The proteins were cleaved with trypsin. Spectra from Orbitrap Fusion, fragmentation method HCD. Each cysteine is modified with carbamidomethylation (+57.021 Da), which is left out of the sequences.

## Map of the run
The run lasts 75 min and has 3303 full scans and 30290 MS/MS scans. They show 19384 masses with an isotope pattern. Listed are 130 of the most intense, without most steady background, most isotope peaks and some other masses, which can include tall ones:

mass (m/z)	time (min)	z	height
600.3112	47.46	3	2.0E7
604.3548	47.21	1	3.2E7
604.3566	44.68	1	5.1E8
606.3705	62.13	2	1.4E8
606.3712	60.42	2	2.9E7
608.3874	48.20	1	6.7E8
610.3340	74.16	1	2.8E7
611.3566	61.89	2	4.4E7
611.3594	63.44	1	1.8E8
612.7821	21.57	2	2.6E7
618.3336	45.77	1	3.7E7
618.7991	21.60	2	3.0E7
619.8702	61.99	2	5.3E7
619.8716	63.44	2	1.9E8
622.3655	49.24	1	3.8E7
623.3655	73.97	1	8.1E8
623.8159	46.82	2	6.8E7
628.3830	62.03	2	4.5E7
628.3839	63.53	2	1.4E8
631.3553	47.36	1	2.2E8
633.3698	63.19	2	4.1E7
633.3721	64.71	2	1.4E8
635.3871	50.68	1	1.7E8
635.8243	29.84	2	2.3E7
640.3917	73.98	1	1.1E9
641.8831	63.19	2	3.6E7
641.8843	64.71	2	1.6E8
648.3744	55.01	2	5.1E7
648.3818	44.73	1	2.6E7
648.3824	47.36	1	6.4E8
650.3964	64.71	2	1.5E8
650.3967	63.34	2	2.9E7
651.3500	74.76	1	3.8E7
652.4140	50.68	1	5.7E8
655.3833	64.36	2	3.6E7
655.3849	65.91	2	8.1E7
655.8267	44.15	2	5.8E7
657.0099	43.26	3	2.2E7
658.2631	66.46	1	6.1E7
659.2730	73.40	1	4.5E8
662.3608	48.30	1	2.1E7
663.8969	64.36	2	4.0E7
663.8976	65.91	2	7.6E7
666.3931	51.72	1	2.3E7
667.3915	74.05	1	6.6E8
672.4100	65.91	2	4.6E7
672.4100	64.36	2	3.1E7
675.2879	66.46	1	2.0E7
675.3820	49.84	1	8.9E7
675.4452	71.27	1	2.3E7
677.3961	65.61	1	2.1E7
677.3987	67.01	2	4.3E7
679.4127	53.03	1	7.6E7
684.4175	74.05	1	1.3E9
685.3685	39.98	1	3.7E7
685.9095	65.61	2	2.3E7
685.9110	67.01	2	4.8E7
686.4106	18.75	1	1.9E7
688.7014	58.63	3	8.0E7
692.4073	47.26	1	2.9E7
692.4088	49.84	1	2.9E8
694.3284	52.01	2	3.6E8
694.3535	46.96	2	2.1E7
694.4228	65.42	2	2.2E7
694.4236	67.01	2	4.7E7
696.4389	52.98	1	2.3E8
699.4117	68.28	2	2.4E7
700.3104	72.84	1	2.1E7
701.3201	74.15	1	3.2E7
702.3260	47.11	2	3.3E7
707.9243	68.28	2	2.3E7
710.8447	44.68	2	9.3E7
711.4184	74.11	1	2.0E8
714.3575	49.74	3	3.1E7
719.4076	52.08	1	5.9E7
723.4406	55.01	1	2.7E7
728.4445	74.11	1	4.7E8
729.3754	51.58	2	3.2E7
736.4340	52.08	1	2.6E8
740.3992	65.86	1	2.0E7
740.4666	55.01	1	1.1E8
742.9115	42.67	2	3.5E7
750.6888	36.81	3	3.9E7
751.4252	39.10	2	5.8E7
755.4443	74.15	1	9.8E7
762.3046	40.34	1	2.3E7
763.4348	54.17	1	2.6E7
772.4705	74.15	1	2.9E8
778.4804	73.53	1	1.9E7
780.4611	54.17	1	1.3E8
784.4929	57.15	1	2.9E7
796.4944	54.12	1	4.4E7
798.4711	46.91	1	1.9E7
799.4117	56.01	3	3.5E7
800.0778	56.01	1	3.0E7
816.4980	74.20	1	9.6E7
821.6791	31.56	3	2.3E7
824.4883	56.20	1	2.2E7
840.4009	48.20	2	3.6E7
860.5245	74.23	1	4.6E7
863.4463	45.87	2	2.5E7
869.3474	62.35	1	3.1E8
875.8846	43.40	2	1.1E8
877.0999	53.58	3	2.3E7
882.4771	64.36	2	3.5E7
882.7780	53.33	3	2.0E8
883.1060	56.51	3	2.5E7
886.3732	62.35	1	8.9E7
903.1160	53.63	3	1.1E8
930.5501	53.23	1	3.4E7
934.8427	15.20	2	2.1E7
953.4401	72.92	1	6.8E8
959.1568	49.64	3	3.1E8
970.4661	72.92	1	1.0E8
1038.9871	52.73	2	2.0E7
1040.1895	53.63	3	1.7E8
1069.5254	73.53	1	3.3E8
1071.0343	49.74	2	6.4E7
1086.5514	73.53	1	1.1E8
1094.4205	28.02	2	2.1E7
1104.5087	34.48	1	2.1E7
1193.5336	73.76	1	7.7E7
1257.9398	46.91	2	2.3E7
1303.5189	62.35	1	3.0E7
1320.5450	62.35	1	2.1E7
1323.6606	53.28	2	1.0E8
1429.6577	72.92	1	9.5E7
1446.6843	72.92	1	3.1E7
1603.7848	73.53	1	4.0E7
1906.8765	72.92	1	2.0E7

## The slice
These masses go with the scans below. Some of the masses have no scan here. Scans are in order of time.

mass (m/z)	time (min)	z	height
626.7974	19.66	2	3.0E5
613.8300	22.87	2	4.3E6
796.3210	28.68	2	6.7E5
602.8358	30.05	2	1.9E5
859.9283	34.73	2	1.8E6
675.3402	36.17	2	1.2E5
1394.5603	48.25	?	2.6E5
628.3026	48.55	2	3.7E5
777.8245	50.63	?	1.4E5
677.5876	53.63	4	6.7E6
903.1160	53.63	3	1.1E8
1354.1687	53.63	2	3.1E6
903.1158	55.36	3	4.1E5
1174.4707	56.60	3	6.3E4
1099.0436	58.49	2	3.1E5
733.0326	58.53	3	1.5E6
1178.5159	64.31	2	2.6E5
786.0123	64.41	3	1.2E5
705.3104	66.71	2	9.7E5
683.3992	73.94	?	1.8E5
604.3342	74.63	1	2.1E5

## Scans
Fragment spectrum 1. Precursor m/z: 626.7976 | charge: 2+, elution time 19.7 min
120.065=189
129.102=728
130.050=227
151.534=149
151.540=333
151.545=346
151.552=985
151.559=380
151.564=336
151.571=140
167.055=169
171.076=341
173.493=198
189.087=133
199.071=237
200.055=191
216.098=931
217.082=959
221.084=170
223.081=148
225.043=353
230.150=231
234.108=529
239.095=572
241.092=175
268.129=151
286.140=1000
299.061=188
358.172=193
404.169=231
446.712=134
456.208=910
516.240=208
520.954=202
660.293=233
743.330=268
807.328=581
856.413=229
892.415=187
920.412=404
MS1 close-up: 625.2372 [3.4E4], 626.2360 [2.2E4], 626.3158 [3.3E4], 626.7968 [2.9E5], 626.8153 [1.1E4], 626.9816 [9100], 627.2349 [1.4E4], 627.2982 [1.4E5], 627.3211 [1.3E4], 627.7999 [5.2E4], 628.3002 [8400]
Assignment: TKNGDSGM[+15.9949]LVNT
Confidence in the match: secure
Not ruled out: none close
Assigned peaks: 120.065 = y1 | 234.108 = y2 | 230.150 = b2 | 516.240 = b5 | 660.293 = b7 | 807.328 = b8 | 404.169 = b8++ | 920.412 = b9 | 216.098 = y2-H2O | 217.082 = y2-NH3 | 743.330 = b8-CH4SO | 856.413 = b9-CH4SO | 892.415 = a9

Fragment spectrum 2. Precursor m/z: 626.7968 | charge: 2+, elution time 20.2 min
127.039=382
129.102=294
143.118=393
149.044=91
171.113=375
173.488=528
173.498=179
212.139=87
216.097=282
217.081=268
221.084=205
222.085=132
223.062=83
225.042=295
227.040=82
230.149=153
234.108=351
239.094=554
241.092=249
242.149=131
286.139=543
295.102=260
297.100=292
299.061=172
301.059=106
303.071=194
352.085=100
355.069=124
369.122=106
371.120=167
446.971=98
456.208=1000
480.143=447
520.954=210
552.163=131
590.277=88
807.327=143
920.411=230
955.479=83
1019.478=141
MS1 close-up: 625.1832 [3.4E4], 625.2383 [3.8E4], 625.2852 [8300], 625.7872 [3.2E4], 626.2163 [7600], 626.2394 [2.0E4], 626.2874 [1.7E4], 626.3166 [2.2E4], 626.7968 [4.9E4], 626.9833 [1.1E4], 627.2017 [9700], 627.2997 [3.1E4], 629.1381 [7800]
The same precursor as scan 1. Shared peaks include scan 1's b2, b8, b9 and y2.
Assignment: TKNGDSGM[+15.9949]LVNT
Confidence in the match: probable
Not ruled out: none close
Assigned peaks: 234.108 = y2 | 230.149 = b2 | 807.327 = b8 | 920.411 = b9 | 1019.478 = b10 | 216.097 = y2-H2O | 217.081 = y2-NH3 | 212.139 = b2-H2O | 955.479 = b10-CH4SO

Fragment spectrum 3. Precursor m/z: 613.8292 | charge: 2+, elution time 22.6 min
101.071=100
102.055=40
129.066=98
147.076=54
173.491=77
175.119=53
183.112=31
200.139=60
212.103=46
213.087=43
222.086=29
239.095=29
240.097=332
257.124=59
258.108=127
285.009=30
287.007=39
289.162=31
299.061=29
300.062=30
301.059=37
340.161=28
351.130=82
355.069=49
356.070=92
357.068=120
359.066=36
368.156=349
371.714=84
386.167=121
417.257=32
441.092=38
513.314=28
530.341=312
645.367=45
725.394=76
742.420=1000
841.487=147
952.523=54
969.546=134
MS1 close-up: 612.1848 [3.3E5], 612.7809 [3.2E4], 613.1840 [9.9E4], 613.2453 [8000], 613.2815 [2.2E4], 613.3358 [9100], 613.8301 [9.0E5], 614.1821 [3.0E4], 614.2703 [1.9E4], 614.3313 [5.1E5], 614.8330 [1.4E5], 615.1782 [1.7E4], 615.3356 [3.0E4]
Assignment: EQQVPDLKNR
Confidence in the match: secure
Not ruled out: none close
Assigned peaks: 175.119 = y1 | 289.162 = y2 | 417.257 = y3 | 530.341 = y4 | 645.367 = y5 | 742.420 = y6 | 371.714 = y6++ | 841.487 = y7 | 969.546 = y8 | 258.108 = b2 | 386.167 = b3 | 513.314 = y4-NH3 | 725.394 = y6-NH3 | 952.523 = y8-NH3 | 240.097 = b2-H2O | 368.156 = b3-H2O | 102.055 = a1 | 213.087 = int(PD) | 257.124 = int(QQ) | 101.071 = Imm-Q

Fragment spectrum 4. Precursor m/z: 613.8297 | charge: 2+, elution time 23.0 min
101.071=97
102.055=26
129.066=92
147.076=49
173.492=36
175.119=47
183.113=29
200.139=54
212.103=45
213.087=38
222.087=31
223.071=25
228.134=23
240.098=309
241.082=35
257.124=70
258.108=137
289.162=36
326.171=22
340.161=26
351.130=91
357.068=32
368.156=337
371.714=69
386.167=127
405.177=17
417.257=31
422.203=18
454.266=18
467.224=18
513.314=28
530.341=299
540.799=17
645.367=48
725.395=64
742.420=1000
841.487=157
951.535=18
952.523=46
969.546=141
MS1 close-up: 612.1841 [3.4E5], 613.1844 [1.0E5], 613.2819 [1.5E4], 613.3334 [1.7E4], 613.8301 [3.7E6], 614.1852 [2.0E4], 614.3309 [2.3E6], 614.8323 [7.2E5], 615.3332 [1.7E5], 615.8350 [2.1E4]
Same precursor as scan 3 and at about the same time. The peaks in common include that scan's y2, y3, y4, y5, y6, y6++, y7 and y8.
Assignment: EQQVPDLKNR
Confidence in the match: secure
Not ruled out: none close
Assigned peaks: 175.119 = y1 | 289.162 = y2 | 417.257 = y3 | 530.341 = y4 | 645.367 = y5 | 742.420 = y6 | 371.714 = y6++ | 841.487 = y7 | 969.546 = y8 | 258.108 = b2 | 386.167 = b3 | 513.314 = y4-NH3 | 725.395 = y6-NH3 | 951.535 = y8-H2O | 952.523 = y8-NH3 | 240.098 = b2-H2O | 241.082 = b2-NH3 | 368.156 = b3-H2O | 467.224 = b4-H2O | 102.055 = a1 | 200.139 = int(QV-CO) | 213.087 = int(PD) | 228.134 = int(QV) | 257.124 = int(QQ) | 326.171 = int(PDL) | 454.266 = int(PDLK) | 101.071 = Imm-Q

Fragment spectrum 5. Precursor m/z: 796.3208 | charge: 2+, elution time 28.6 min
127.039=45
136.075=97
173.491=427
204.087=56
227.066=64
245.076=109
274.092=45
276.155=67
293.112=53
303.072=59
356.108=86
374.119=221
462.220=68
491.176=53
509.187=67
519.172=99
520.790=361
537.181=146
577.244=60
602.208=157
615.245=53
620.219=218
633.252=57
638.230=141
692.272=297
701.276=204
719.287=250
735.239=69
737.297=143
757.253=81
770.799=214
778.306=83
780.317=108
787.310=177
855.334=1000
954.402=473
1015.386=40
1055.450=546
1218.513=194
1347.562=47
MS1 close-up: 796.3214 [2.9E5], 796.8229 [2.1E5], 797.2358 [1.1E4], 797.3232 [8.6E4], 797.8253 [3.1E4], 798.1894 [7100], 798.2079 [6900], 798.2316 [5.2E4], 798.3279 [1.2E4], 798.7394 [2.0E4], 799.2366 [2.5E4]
Assignment: EDEYTVYDDGEEK
Confidence in the match: secure
Not ruled out: none close
Assigned peaks: 276.155 = y2 | 462.220 = y4 | 577.244 = y5 | 692.272 = y6 | 855.334 = y7 | 954.402 = y8 | 1055.450 = y9 | 1218.513 = y10 | 1347.562 = y11 | 245.076 = b2 | 374.119 = b3 | 537.181 = b4 | 638.230 = b5 | 737.297 = b6 | 1015.386 = b8 | 227.066 = b2-H2O | 356.108 = b3-H2O | 519.172 = b4-H2O | 620.219 = b5-H2O | 719.287 = b6-H2O | 509.187 = a4 | 787.310 = precursor-H2O++ | 293.112 = int(EY) | 136.075 = Imm-Y

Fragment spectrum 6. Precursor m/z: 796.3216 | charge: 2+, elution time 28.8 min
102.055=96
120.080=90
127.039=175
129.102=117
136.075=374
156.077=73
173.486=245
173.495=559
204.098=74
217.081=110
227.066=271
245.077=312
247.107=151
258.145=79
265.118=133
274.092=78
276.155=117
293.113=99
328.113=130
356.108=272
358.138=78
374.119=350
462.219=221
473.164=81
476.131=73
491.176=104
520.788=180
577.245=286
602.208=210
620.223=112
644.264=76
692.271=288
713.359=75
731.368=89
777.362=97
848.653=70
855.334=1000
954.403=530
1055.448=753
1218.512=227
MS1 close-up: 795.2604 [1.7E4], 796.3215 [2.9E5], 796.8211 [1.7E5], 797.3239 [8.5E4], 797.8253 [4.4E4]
The same precursor as scan 5 and at about the same time. The peaks in common include that scan's y2, y4, y5, y6, y7, y8, y9 and y10.
Assignment: EDEYTVYDDGEEK
Confidence in the match: secure
Not ruled out: none close
Assigned peaks: 276.155 = y2 | 462.219 = y4 | 577.245 = y5 | 692.271 = y6 | 855.334 = y7 | 954.403 = y8 | 1055.448 = y9 | 1218.512 = y10 | 245.077 = b2 | 374.119 = b3 | 129.102 = y1-H2O | 258.145 = y2-H2O | 227.066 = b2-H2O | 356.108 = b3-H2O | 620.223 = b5-H2O | 102.055 = a1 | 217.081 = a2 | 247.107 = int(YT-H2O) | 265.118 = int(YT) | 293.113 = int(EY) | 136.075 = Imm-Y

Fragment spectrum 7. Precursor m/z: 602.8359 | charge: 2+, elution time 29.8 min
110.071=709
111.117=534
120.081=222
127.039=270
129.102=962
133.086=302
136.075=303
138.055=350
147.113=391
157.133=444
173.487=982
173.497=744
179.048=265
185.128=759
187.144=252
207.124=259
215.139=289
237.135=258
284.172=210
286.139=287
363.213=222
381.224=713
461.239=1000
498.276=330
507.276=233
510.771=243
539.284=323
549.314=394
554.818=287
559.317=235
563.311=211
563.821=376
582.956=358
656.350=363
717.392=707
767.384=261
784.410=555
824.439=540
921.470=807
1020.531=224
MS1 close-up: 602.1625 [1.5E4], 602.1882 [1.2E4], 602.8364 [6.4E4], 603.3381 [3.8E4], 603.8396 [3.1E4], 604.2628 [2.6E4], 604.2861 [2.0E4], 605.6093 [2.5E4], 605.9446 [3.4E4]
Assignment: ALVHQFQPHK
Confidence in the match: secure
Not ruled out: none close
Assigned peaks: 147.113 = y1 | 284.172 = y2 | 381.224 = y3 | 656.350 = y5 | 784.410 = y6 | 921.470 = y7 | 461.239 = y7++ | 1020.531 = y8 | 510.771 = y8++ | 185.128 = b2 | 549.314 = b5 | 824.439 = b7 | 129.102 = y1-H2O | 363.213 = y3-H2O | 767.384 = y6-NH3 | 157.133 = a2 | 237.135 = int(VH) | 110.071 = Imm-H | 120.081 = Imm-F

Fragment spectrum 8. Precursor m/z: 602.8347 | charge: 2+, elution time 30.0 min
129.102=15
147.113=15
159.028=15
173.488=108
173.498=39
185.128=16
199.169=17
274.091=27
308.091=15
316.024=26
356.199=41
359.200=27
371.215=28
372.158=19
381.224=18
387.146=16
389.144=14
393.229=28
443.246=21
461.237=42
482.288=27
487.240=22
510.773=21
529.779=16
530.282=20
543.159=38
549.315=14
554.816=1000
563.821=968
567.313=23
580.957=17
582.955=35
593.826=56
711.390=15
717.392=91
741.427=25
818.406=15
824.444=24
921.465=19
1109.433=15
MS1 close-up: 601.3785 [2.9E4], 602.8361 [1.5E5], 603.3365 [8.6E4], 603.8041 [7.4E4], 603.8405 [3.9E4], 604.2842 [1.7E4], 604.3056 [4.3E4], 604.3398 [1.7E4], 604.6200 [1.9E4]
The same precursor as scan 7 and at about the same time. The peaks in common include scan 7's b2, b5, b7, y1, y3, y7, y7++ and y8++.
Assignment: ALVHQFQPHK
Confidence in the match: probable
Not ruled out: none close
Assigned peaks: 147.113 = y1 | 381.224 = y3 | 921.465 = y7 | 461.237 = y7++ | 510.773 = y8++ | 567.313 = y9++ | 185.128 = b2 | 549.315 = b5 | 824.444 = b7 | 529.779 = b9++ | 129.102 = y1-H2O | 593.826 = precursor-H2O++ | 530.282 = b9++ M+1

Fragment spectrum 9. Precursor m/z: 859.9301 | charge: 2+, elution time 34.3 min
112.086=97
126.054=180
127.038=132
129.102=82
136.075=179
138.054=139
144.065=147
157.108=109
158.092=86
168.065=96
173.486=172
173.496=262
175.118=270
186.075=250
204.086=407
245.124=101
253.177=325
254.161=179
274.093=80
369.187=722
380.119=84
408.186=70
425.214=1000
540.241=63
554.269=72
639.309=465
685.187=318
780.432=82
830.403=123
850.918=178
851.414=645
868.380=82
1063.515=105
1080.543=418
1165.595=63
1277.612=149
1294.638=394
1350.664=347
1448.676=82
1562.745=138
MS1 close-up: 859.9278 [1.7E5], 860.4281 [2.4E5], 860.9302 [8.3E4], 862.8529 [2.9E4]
Assignment: RPDGQILAGGDVDYSR
Confidence in the match: secure
Not ruled out: none close
Assigned peaks: 175.118 = y1 | 425.214 = y3 | 540.241 = y4 | 639.309 = y5 | 868.380 = y8 | 1350.664 = y13 | 1562.745 = y15 | 254.161 = b2 | 369.187 = b3 | 554.269 = b5 | 780.432 = b7 | 1080.543 = b11 | 1294.638 = b13 | 157.108 = y1-H2O | 158.092 = y1-NH3 | 245.124 = y2-NH3 | 408.186 = y3-NH3 | 1448.676 = y14-NH3 | 1063.515 = b11-NH3 | 1277.612 = b13-NH3 | 850.918 = precursor-H2O++ | 851.414 = precursor-NH3++ | 112.086 = Imm-R-NH3 | 136.075 = Imm-Y

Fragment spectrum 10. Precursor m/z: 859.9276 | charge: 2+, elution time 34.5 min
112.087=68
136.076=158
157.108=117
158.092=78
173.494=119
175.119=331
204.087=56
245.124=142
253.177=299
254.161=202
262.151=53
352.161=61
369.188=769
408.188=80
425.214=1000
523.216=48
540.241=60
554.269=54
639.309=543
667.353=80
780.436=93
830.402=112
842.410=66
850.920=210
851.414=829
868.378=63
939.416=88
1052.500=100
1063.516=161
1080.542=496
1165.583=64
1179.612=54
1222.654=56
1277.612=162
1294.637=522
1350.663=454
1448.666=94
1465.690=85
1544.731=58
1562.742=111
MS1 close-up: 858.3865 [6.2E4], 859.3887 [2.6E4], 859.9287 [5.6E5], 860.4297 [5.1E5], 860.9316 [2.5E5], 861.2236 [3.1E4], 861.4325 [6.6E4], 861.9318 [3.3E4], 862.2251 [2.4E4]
The same precursor as scan 9 and at about the same time. Recurring here: scan 9's b13, y1, y3, y4, y5, y8, y13 and y15.
Assignment: RPDGQILAGGDVDYSR
Confidence in the match: secure
Not ruled out: none close
Assigned peaks: 175.119 = y1 | 262.151 = y2 | 425.214 = y3 | 540.241 = y4 | 639.309 = y5 | 868.378 = y8 | 939.416 = y9 | 1052.500 = y10 | 1165.583 = y11 | 1350.663 = y13 | 1465.690 = y14 | 1562.742 = y15 | 254.161 = b2 | 369.188 = b3 | 554.269 = b5 | 667.353 = b6 | 780.436 = b7 | 1080.542 = b11 | 1179.612 = b12 | 1294.637 = b13 | 1544.731 = b15 | 157.108 = y1-H2O | 158.092 = y1-NH3 | 245.124 = y2-NH3 | 408.188 = y3-NH3 | 523.216 = y4-NH3 | 1448.666 = y14-NH3 | 352.161 = b3-NH3 | 1063.516 = b11-NH3 | 1277.612 = b13-NH3 | 850.920 = precursor-H2O++ | 851.414 = precursor-NH3++ | 112.087 = Imm-R-NH3 | 136.076 = Imm-Y

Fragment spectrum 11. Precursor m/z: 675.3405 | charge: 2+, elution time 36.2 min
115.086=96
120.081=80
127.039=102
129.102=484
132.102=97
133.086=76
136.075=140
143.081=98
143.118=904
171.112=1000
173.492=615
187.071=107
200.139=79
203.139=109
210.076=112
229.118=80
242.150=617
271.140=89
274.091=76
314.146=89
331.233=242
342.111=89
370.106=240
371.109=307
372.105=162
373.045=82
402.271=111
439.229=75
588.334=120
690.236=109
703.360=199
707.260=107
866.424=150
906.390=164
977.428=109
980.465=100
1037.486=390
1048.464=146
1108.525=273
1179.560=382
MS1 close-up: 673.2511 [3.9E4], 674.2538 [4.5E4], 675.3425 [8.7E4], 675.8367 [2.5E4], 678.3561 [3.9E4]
Assignment: AVAAGNYDDAAKAL
Confidence in the match: secure
Not ruled out: none close
Assigned peaks: 132.102 = y1 | 203.139 = y2 | 331.233 = y3 | 402.271 = y4 | 588.334 = y6 | 703.360 = y7 | 866.424 = y8 | 980.465 = y9 | 1037.486 = y10 | 1108.525 = y11 | 1179.560 = y12 | 171.112 = b2 | 242.150 = b3 | 143.118 = a2 | 115.086 = int(AA-CO) | 143.081 = int(AA) | 187.071 = int(DA) | 200.139 = int(AK) | 314.146 = int(AAGN) | 136.075 = Imm-Y

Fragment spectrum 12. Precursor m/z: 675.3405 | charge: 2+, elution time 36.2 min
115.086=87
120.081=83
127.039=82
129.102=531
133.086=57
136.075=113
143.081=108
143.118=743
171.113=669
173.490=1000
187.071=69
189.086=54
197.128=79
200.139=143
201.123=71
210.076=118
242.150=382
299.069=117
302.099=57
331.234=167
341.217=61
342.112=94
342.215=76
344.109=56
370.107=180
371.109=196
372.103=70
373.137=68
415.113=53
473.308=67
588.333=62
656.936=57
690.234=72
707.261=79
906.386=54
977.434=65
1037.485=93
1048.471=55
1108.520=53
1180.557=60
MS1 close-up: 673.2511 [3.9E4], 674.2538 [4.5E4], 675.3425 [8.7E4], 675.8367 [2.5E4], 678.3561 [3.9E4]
Same precursor as scan 11 and at about the same time. Shared peaks include that scan's b2, b3, y3, y6, y10 and y11.
Assignment: AVAAGNYDDAAKAL
Confidence in the match: probable
Not ruled out: none close
Assigned peaks: 331.234 = y3 | 473.308 = y5 | 588.333 = y6 | 1037.485 = y10 | 1108.520 = y11 | 171.113 = b2 | 242.150 = b3 | 143.118 = a2 | 302.099 = int(DDA) | 342.215 = int(AAKA) | 373.137 = int(DDAA) | 136.075 = Imm-Y

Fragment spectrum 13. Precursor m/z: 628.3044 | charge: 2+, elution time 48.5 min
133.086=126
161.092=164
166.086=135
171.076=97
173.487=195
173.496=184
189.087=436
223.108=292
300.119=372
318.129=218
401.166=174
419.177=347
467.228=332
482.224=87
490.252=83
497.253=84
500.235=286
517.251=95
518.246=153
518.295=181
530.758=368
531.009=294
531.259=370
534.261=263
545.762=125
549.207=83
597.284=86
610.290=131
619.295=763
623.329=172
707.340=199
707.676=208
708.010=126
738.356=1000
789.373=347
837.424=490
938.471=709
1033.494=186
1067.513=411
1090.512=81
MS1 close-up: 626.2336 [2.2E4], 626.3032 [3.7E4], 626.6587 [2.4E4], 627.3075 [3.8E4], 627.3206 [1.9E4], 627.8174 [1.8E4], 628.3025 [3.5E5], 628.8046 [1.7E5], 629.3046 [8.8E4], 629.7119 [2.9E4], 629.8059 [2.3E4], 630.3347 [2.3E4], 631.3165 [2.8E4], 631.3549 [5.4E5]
Assignment: TSETVDRPFGF
Confidence in the match: secure
Not ruled out: none close
Assigned peaks: 166.086 = y1 | 223.108 = y2 | 467.228 = y4 | 623.329 = y5 | 738.356 = y6 | 837.424 = y7 | 938.471 = y8 | 1067.513 = y9 | 534.261 = y9++ | 189.087 = b2 | 318.129 = b3 | 419.177 = b4 | 518.246 = b5 | 789.373 = b7 | 1033.494 = b9 | 517.251 = b9++ | 1090.512 = b10 | 545.762 = b10++ | 171.076 = b2-H2O | 300.119 = b3-H2O | 401.166 = b4-H2O | 500.235 = b5-H2O | 161.092 = a2 | 490.252 = a5 | 619.295 = precursor-H2O++

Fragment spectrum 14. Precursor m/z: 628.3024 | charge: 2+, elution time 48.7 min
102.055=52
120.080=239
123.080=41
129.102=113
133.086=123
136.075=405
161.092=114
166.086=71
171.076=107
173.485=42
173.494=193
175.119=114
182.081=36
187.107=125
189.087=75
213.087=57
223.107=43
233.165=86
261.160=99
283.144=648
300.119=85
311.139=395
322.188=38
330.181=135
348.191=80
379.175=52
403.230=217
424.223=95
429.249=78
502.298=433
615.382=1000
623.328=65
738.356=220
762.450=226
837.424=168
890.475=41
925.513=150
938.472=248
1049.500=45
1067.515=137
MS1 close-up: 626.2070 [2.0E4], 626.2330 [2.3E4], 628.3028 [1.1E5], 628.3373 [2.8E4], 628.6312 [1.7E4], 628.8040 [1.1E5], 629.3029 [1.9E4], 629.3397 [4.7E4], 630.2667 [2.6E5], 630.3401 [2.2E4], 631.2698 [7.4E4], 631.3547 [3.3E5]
Same precursor as scan 13 and at about the same time. The peaks in common include scan 13's b2, y1, y2, y5, y6, y7, y8 and y9.
Assignment: TSETVDRPFGF
Confidence in the match: secure
Not ruled out: none close
Assigned peaks: 166.086 = y1 | 223.107 = y2 | 623.328 = y5 | 738.356 = y6 | 837.424 = y7 | 938.472 = y8 | 1067.515 = y9 | 189.087 = b2 | 1049.500 = y9-H2O | 171.076 = b2-H2O | 300.119 = b3-H2O | 161.092 = a2 | 102.055 = Imm-E | 120.080 = Imm-F

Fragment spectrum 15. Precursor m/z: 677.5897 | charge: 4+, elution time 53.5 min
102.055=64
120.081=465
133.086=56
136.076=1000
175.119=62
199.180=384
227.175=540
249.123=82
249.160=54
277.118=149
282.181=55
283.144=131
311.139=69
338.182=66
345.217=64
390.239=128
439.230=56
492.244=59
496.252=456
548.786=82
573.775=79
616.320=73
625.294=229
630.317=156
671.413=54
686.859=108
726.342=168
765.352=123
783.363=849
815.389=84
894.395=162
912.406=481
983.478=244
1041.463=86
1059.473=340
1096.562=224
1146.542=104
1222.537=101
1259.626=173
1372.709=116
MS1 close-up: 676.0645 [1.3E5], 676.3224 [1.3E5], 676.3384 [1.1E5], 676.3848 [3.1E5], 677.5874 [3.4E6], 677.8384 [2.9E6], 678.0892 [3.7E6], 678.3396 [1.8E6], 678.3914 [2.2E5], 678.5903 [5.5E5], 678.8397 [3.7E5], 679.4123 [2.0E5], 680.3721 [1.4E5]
Assignment: ILYPALSAKGDDGALYFEGTEGTYR
Confidence in the match: secure
Not ruled out: none close
Assigned peaks: 175.119 = y1 | 338.182 = y2 | 439.230 = y3 | 496.252 = y4 | 625.294 = y5 | 726.342 = y6 | 783.363 = y7 | 912.406 = y8 | 1059.473 = y9 | 1222.537 = y10 | 227.175 = b2 | 390.239 = b3 | 671.413 = b6 | 1372.709 = b14 | 686.859 = b14++ | 765.352 = y7-H2O | 894.395 = y8-H2O | 1041.463 = y9-H2O | 199.180 = a2 | 249.123 = int(FE-CO) | 277.118 = int(FE) | 282.181 = int(PAL) | 283.144 = int(YF-CO) | 311.139 = int(YF) | 102.055 = Imm-E | 120.081 = Imm-F | 136.076 = Imm-Y

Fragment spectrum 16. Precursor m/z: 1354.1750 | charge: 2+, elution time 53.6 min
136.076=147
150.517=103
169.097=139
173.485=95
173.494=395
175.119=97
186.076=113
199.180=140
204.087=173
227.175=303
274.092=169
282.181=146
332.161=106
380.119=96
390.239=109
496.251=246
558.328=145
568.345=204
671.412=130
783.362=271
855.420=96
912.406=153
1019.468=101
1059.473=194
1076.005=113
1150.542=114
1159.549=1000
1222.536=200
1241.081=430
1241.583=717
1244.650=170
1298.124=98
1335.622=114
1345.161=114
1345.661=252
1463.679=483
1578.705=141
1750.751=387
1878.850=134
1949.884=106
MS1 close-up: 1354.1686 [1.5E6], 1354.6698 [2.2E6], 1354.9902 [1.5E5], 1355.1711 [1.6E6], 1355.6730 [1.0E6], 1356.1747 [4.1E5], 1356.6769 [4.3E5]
Same neutral mass as scan 15, at another charge and at about the same time. Shared peaks include scan 15's b3, b6, y1, y4, y7, y8, y9 and y10.
Assignment: ILYPALSAKGDDGALYFEGTEGTYR
Confidence in the match: secure
Not ruled out: none close
Assigned peaks: 175.119 = y1 | 496.251 = y4 | 783.362 = y7 | 912.406 = y8 | 1059.473 = y9 | 1222.536 = y10 | 1335.622 = y11 | 1463.679 = y13 | 1578.705 = y14 | 1750.751 = y16 | 1878.850 = y17 | 1949.884 = y18 | 1159.549 = y22++ | 1241.081 = y23++ | 227.175 = b2 | 390.239 = b3 | 558.328 = b5 | 671.412 = b6 | 1244.650 = b12 | 1150.542 = y22-H2O++ | 199.180 = a2 | 1345.161 = precursor-H2O++ | 1345.661 = precursor-NH3++ | 169.097 = int(PA) | 282.181 = int(PAL) | 332.161 = int(YPA) | 568.345 = int(PALSAK) | 136.076 = Imm-Y | 1241.583 = y23++ M+1

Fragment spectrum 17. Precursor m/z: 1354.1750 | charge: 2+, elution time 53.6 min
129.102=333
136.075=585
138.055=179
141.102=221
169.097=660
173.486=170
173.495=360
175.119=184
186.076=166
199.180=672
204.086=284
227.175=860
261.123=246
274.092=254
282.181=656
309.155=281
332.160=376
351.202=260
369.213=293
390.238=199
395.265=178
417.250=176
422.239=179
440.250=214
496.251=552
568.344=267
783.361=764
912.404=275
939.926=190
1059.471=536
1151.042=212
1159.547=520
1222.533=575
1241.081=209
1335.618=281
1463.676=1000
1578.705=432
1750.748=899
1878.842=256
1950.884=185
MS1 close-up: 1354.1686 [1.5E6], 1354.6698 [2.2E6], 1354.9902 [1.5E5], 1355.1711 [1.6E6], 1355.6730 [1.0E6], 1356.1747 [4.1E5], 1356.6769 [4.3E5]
Same precursor as scan 16 and at about the same time. Recurring here: that scan's y10, y11, y13, y14, y16, y17, y22++ and y23++.
Assignment: ILYPALSAKGDDGALYFEGTEGTYR
Confidence in the match: secure
Not ruled out: none close
Assigned peaks: 175.119 = y1 | 496.251 = y4 | 783.361 = y7 | 912.404 = y8 | 1059.471 = y9 | 1222.533 = y10 | 1335.618 = y11 | 1463.676 = y13 | 1578.705 = y14 | 1750.748 = y16 | 1878.842 = y17 | 939.926 = y17++ | 1159.547 = y22++ | 1241.081 = y23++ | 227.175 = b2 | 390.238 = b3 | 1151.042 = y22-NH3++ | 199.180 = a2 | 141.102 = int(PA-CO) | 169.097 = int(PA) | 261.123 = int(YP) | 282.181 = int(PAL) | 332.160 = int(YPA) | 369.213 = int(PALS) | 440.250 = int(PALSA) | 568.344 = int(PALSAK) | 136.075 = Imm-Y

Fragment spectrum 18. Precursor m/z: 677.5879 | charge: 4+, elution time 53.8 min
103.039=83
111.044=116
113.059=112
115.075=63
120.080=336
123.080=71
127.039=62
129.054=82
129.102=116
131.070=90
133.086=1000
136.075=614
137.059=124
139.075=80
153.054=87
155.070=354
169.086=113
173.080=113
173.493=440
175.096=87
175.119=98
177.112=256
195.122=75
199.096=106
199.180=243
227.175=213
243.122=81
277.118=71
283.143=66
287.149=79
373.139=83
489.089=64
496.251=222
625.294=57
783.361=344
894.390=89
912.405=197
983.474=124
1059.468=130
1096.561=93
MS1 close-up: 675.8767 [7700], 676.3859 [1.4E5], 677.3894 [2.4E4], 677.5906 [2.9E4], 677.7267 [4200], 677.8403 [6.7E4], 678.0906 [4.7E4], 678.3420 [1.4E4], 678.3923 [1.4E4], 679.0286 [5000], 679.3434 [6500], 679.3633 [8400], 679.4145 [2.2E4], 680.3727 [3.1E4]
Same precursor as scan 15 and at about the same time. Recurring here: that scan's b2, y1, y4, y5, y7, y8 and y9.
Assignment: ILYPALSAKGDDGALYFEGTEGTYR
Confidence in the match: probable
Not ruled out: none close
Assigned peaks: 175.119 = y1 | 496.251 = y4 | 625.294 = y5 | 783.361 = y7 | 912.405 = y8 | 1059.468 = y9 | 227.175 = b2 | 894.390 = y8-H2O | 199.180 = a2 | 120.080 = Imm-F | 136.075 = Imm-Y

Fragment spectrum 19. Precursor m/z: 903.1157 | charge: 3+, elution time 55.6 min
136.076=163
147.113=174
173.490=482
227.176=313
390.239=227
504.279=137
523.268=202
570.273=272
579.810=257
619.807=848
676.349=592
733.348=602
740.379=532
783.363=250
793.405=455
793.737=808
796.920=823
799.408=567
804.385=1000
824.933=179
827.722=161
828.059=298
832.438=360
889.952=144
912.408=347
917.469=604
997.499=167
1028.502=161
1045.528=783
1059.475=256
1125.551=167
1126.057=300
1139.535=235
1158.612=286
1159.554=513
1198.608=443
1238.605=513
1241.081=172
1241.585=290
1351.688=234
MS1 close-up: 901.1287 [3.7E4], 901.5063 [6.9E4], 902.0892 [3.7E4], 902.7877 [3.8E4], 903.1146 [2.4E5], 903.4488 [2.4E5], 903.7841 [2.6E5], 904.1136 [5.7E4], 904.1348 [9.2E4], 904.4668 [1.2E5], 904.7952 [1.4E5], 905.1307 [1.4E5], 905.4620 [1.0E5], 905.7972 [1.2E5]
The same neutral mass as scan 18, in a different charge state, but 2 min later. Shared peaks include scan 18's b2, y7, y8 and y9.
Assignment: ILYPALSAKGDDGALYFEGTEGTYR
Confidence in the match: uncertain
Not ruled out: none close
Assigned peaks: 783.363 = y7 | 912.408 = y8 | 1059.475 = y9 | 1159.554 = y22++ | 1241.081 = y23++ | 827.722 = y23+++ | 227.176 = b2 | 390.239 = b3 | 824.933 = b16++ | 889.952 = b17-NH3++ | 1126.057 = b22-H2O++ | 136.076 = Imm-Y | 828.059 = y23+++ M+1 | 1241.585 = y23++ M+1

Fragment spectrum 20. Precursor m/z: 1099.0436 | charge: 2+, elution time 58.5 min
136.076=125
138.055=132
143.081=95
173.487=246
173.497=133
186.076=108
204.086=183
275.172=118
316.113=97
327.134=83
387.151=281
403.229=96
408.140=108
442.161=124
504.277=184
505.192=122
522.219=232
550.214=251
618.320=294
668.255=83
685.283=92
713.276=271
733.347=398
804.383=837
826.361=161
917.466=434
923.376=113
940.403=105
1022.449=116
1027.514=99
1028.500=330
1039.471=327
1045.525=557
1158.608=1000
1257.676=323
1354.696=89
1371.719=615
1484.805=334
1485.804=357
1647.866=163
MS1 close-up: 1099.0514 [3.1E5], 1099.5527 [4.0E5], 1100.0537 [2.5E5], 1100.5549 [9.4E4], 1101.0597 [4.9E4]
Assignment: AAEDYYLNVIQIADNTQQK
Confidence in the match: secure
Not ruled out: none close
Assigned peaks: 275.172 = y2 | 403.229 = y3 | 504.277 = y4 | 618.320 = y5 | 733.347 = y6 | 804.383 = y7 | 917.466 = y8 | 1045.525 = y9 | 1158.608 = y10 | 1257.676 = y11 | 1371.719 = y12 | 1484.805 = y13 | 1647.866 = y14 | 143.081 = b2 | 387.151 = b4 | 550.214 = b5 | 713.276 = b6 | 826.361 = b7 | 940.403 = b8 | 1039.471 = b9 | 1027.514 = y9-H2O | 1028.500 = y9-NH3 | 1354.696 = y12-NH3 | 923.376 = b8-NH3 | 1022.449 = b9-NH3 | 522.219 = a5 | 685.283 = a6 | 316.113 = int(AED) | 327.134 = int(YY) | 408.140 = int(EDY) | 442.161 = int(DYY) | 136.076 = Imm-Y | 1485.804 = y13 M+1

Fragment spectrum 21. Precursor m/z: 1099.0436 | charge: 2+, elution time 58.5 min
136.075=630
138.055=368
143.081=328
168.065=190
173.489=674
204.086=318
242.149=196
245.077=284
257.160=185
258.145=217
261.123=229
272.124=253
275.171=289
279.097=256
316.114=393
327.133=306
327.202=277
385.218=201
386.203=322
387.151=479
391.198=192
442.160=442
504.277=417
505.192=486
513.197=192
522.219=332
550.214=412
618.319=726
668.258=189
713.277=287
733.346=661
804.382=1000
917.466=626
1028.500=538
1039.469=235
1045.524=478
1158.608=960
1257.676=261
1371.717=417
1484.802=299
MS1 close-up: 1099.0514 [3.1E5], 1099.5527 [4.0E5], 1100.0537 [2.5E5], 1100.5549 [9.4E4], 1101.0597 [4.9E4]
Same precursor as scan 20 and at about the same time. Shared peaks include scan 20's y6, y7, y8, y9, y10, y11, y12 and y13.
Assignment: AAEDYYLNVIQIADNTQQK
Confidence in the match: secure
Not ruled out: none close
Assigned peaks: 275.171 = y2 | 504.277 = y4 | 618.319 = y5 | 733.346 = y6 | 804.382 = y7 | 917.466 = y8 | 1045.524 = y9 | 1158.608 = y10 | 1257.676 = y11 | 1371.717 = y12 | 1484.802 = y13 | 143.081 = b2 | 272.124 = b3 | 387.151 = b4 | 550.214 = b5 | 713.277 = b6 | 1039.469 = b9 | 257.160 = y2-H2O | 258.145 = y2-NH3 | 385.218 = y3-H2O | 386.203 = y3-NH3 | 1028.500 = y9-NH3 | 522.219 = a5 | 242.149 = int(IQ) | 245.077 = int(ED) | 279.097 = int(DY) | 316.114 = int(AED) | 327.133 = int(YY) | 327.202 = int(LNV) | 391.198 = int(YLN) | 442.160 = int(DYY) | 136.075 = Imm-Y

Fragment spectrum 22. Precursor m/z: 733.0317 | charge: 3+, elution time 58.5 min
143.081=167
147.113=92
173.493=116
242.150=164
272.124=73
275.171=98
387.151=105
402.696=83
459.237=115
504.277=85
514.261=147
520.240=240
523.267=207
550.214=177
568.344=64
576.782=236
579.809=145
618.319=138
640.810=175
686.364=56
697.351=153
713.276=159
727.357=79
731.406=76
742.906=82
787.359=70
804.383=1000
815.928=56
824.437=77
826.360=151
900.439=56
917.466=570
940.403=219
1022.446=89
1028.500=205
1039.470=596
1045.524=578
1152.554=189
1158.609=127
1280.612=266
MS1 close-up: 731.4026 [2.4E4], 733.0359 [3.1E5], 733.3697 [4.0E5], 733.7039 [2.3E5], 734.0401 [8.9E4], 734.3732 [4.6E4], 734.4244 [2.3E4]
The same neutral mass as scan 20, at another charge and at about the same time. Shared peaks include that scan's b9, y2, y4, y5, y7, y8, y9 and y10.
Assignment: AAEDYYLNVIQIADNTQQK
Confidence in the match: secure
Not ruled out: none close
Assigned peaks: 147.113 = y1 | 275.171 = y2 | 504.277 = y4 | 618.319 = y5 | 804.383 = y7 | 402.696 = y7++ | 917.466 = y8 | 459.237 = y8++ | 1045.524 = y9 | 523.267 = y9++ | 1158.609 = y10 | 579.809 = y10++ | 686.364 = y12++ | 742.906 = y13++ | 824.437 = y14++ | 143.081 = b2 | 272.124 = b3 | 387.151 = b4 | 550.214 = b5 | 713.276 = b6 | 826.360 = b7 | 940.403 = b8 | 1039.470 = b9 | 1152.554 = b10 | 1280.612 = b11 | 787.359 = y7-NH3 | 900.439 = y8-NH3 | 1028.500 = y9-NH3 | 514.261 = y9-H2O++ | 815.928 = y14-NH3++ | 1022.446 = b9-NH3 | 727.357 = precursor-NH3+++ | 242.150 = int(IQ)

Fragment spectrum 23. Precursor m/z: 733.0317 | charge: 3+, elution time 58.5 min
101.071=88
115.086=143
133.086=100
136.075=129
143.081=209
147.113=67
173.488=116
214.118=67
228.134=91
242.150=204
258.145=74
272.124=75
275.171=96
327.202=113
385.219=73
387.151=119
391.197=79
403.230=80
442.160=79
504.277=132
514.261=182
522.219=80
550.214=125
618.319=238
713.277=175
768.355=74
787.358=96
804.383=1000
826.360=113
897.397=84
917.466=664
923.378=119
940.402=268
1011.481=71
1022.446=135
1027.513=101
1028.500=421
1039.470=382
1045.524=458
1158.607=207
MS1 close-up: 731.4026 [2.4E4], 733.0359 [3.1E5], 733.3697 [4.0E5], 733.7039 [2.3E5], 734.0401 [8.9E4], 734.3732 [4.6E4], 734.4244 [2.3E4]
Same precursor as scan 22 and at about the same time. Shared peaks include that scan's y1, y2, y4, y5, y7, y8, y9 and y10.
Assignment: AAEDYYLNVIQIADNTQQK
Confidence in the match: secure
Not ruled out: none close
Assigned peaks: 147.113 = y1 | 275.171 = y2 | 403.230 = y3 | 504.277 = y4 | 618.319 = y5 | 804.383 = y7 | 917.466 = y8 | 1045.524 = y9 | 1158.607 = y10 | 143.081 = b2 | 272.124 = b3 | 387.151 = b4 | 550.214 = b5 | 713.277 = b6 | 826.360 = b7 | 940.402 = b8 | 1039.470 = b9 | 258.145 = y2-NH3 | 385.219 = y3-H2O | 787.358 = y7-NH3 | 1027.513 = y9-H2O | 1028.500 = y9-NH3 | 514.261 = y9-H2O++ | 923.378 = b8-NH3 | 1022.446 = b9-NH3 | 115.086 = a2 | 522.219 = a5 | 1011.481 = a9 | 214.118 = int(NV) | 228.134 = int(LN) | 242.150 = int(IQ) | 327.202 = int(LNV) | 391.197 = int(YLN) | 442.160 = int(DYY) | 101.071 = Imm-Q | 136.075 = Imm-Y

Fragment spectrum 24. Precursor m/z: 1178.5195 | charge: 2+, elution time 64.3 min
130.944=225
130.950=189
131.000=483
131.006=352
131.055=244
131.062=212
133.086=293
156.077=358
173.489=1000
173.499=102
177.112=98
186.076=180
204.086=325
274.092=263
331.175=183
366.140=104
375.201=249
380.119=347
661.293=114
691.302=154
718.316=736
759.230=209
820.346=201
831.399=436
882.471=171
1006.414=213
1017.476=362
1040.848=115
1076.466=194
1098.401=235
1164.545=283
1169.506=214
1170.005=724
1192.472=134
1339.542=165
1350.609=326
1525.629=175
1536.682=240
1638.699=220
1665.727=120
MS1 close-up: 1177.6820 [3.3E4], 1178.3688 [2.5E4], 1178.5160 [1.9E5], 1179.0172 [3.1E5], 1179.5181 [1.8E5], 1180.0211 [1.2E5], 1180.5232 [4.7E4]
Assignment: GFGSLNDEGEGEFWLGNDYLH
Confidence in the match: secure
Not ruled out: none close
Assigned peaks: 156.077 = y1 | 661.293 = y5 | 718.316 = y6 | 831.399 = y7 | 1017.476 = y8 | 1164.545 = y9 | 1350.609 = y11 | 1536.682 = y13 | 1665.727 = y14 | 1076.466 = y19++ | 691.302 = b7 | 820.346 = b8 | 1006.414 = b10 | 1192.472 = b12 | 1339.542 = b13 | 1525.629 = b14 | 1638.699 = b15 | 1169.506 = precursor-H2O++ | 1170.005 = precursor-NH3++

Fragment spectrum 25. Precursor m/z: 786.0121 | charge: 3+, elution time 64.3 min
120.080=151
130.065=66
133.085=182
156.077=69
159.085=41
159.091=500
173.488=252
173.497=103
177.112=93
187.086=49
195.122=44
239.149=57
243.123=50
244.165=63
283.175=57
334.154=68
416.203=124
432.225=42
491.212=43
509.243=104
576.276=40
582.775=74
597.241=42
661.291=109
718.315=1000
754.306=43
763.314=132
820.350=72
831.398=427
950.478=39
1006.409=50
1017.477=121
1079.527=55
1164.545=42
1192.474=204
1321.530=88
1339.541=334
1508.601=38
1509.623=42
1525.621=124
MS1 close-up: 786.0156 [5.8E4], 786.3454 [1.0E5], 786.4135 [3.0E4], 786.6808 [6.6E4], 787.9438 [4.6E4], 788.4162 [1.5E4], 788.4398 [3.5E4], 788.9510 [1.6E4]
Same neutral mass as scan 24, at another charge and at about the same time. Recurring here: that scan's b13, b14, y1, y5, y6, y7, y8 and y9.
Assignment: GFGSLNDEGEGEFWLGNDYLH
Confidence in the match: secure
Not ruled out: none close
Assigned peaks: 156.077 = y1 | 432.225 = y3 | 661.291 = y5 | 718.315 = y6 | 831.398 = y7 | 416.203 = y7++ | 1017.477 = y8 | 509.243 = y8++ | 1164.545 = y9 | 582.775 = y9++ | 576.276 = b6 | 820.350 = b8 | 1006.409 = b10 | 1192.474 = b12 | 1339.541 = b13 | 1525.621 = b14 | 187.086 = b2-H2O | 1321.530 = b13-H2O | 1508.601 = b14-NH3 | 334.154 = int(FW) | 120.080 = Imm-F | 159.091 = Imm-W

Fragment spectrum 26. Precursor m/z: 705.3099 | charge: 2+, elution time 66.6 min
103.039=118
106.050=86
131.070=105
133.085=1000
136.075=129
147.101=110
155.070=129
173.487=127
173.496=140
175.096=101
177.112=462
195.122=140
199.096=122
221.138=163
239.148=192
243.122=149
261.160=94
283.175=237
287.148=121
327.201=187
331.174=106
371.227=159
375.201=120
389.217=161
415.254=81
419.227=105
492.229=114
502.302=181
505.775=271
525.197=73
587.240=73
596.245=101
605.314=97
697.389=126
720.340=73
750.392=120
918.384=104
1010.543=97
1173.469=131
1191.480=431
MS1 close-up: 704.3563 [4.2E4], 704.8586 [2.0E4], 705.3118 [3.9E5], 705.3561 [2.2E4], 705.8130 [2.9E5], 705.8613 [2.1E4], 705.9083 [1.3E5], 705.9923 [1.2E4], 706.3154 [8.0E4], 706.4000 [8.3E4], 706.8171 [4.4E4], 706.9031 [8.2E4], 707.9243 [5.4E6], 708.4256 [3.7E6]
Assignment: ESYYFDLTDGLS
Confidence in the match: probable
Not ruled out: none close
Assigned peaks: 106.050 = y1 | 492.229 = y5 | 605.314 = y6 | 720.340 = y7 | 918.384 = b7 | 1191.480 = b10 | 525.197 = b4-H2O | 1173.469 = b10-H2O | 136.075 = Imm-Y

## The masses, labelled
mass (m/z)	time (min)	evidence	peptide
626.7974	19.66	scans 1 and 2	TKNGDSGM[+15.9949]LVNT
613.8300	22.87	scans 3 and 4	EQQVPDLKNR
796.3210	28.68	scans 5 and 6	EDEYTVYDDGEEK
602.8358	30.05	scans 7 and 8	ALVHQFQPHK
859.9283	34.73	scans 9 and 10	RPDGQILAGGDVDYSR
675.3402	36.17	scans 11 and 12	AVAAGNYDDAAKAL
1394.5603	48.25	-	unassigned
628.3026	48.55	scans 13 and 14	TSETVDRPFGF
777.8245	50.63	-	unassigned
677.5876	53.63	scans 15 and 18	ILYPALSAKGDDGALYFEGTEGTYR
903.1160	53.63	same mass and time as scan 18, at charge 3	ILYPALSAKGDDGALYFEGTEGTYR
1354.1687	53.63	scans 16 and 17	ILYPALSAKGDDGALYFEGTEGTYR
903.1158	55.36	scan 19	ILYPALSAKGDDGALYFEGTEGTYR (uncertain)
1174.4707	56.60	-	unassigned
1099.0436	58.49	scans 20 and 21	AAEDYYLNVIQIADNTQQK
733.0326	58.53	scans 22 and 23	AAEDYYLNVIQIADNTQQK
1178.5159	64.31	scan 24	GFGSLNDEGEGEFWLGNDYLH
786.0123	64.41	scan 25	GFGSLNDEGEGEFWLGNDYLH
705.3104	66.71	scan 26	ESYYFDLTDGLS
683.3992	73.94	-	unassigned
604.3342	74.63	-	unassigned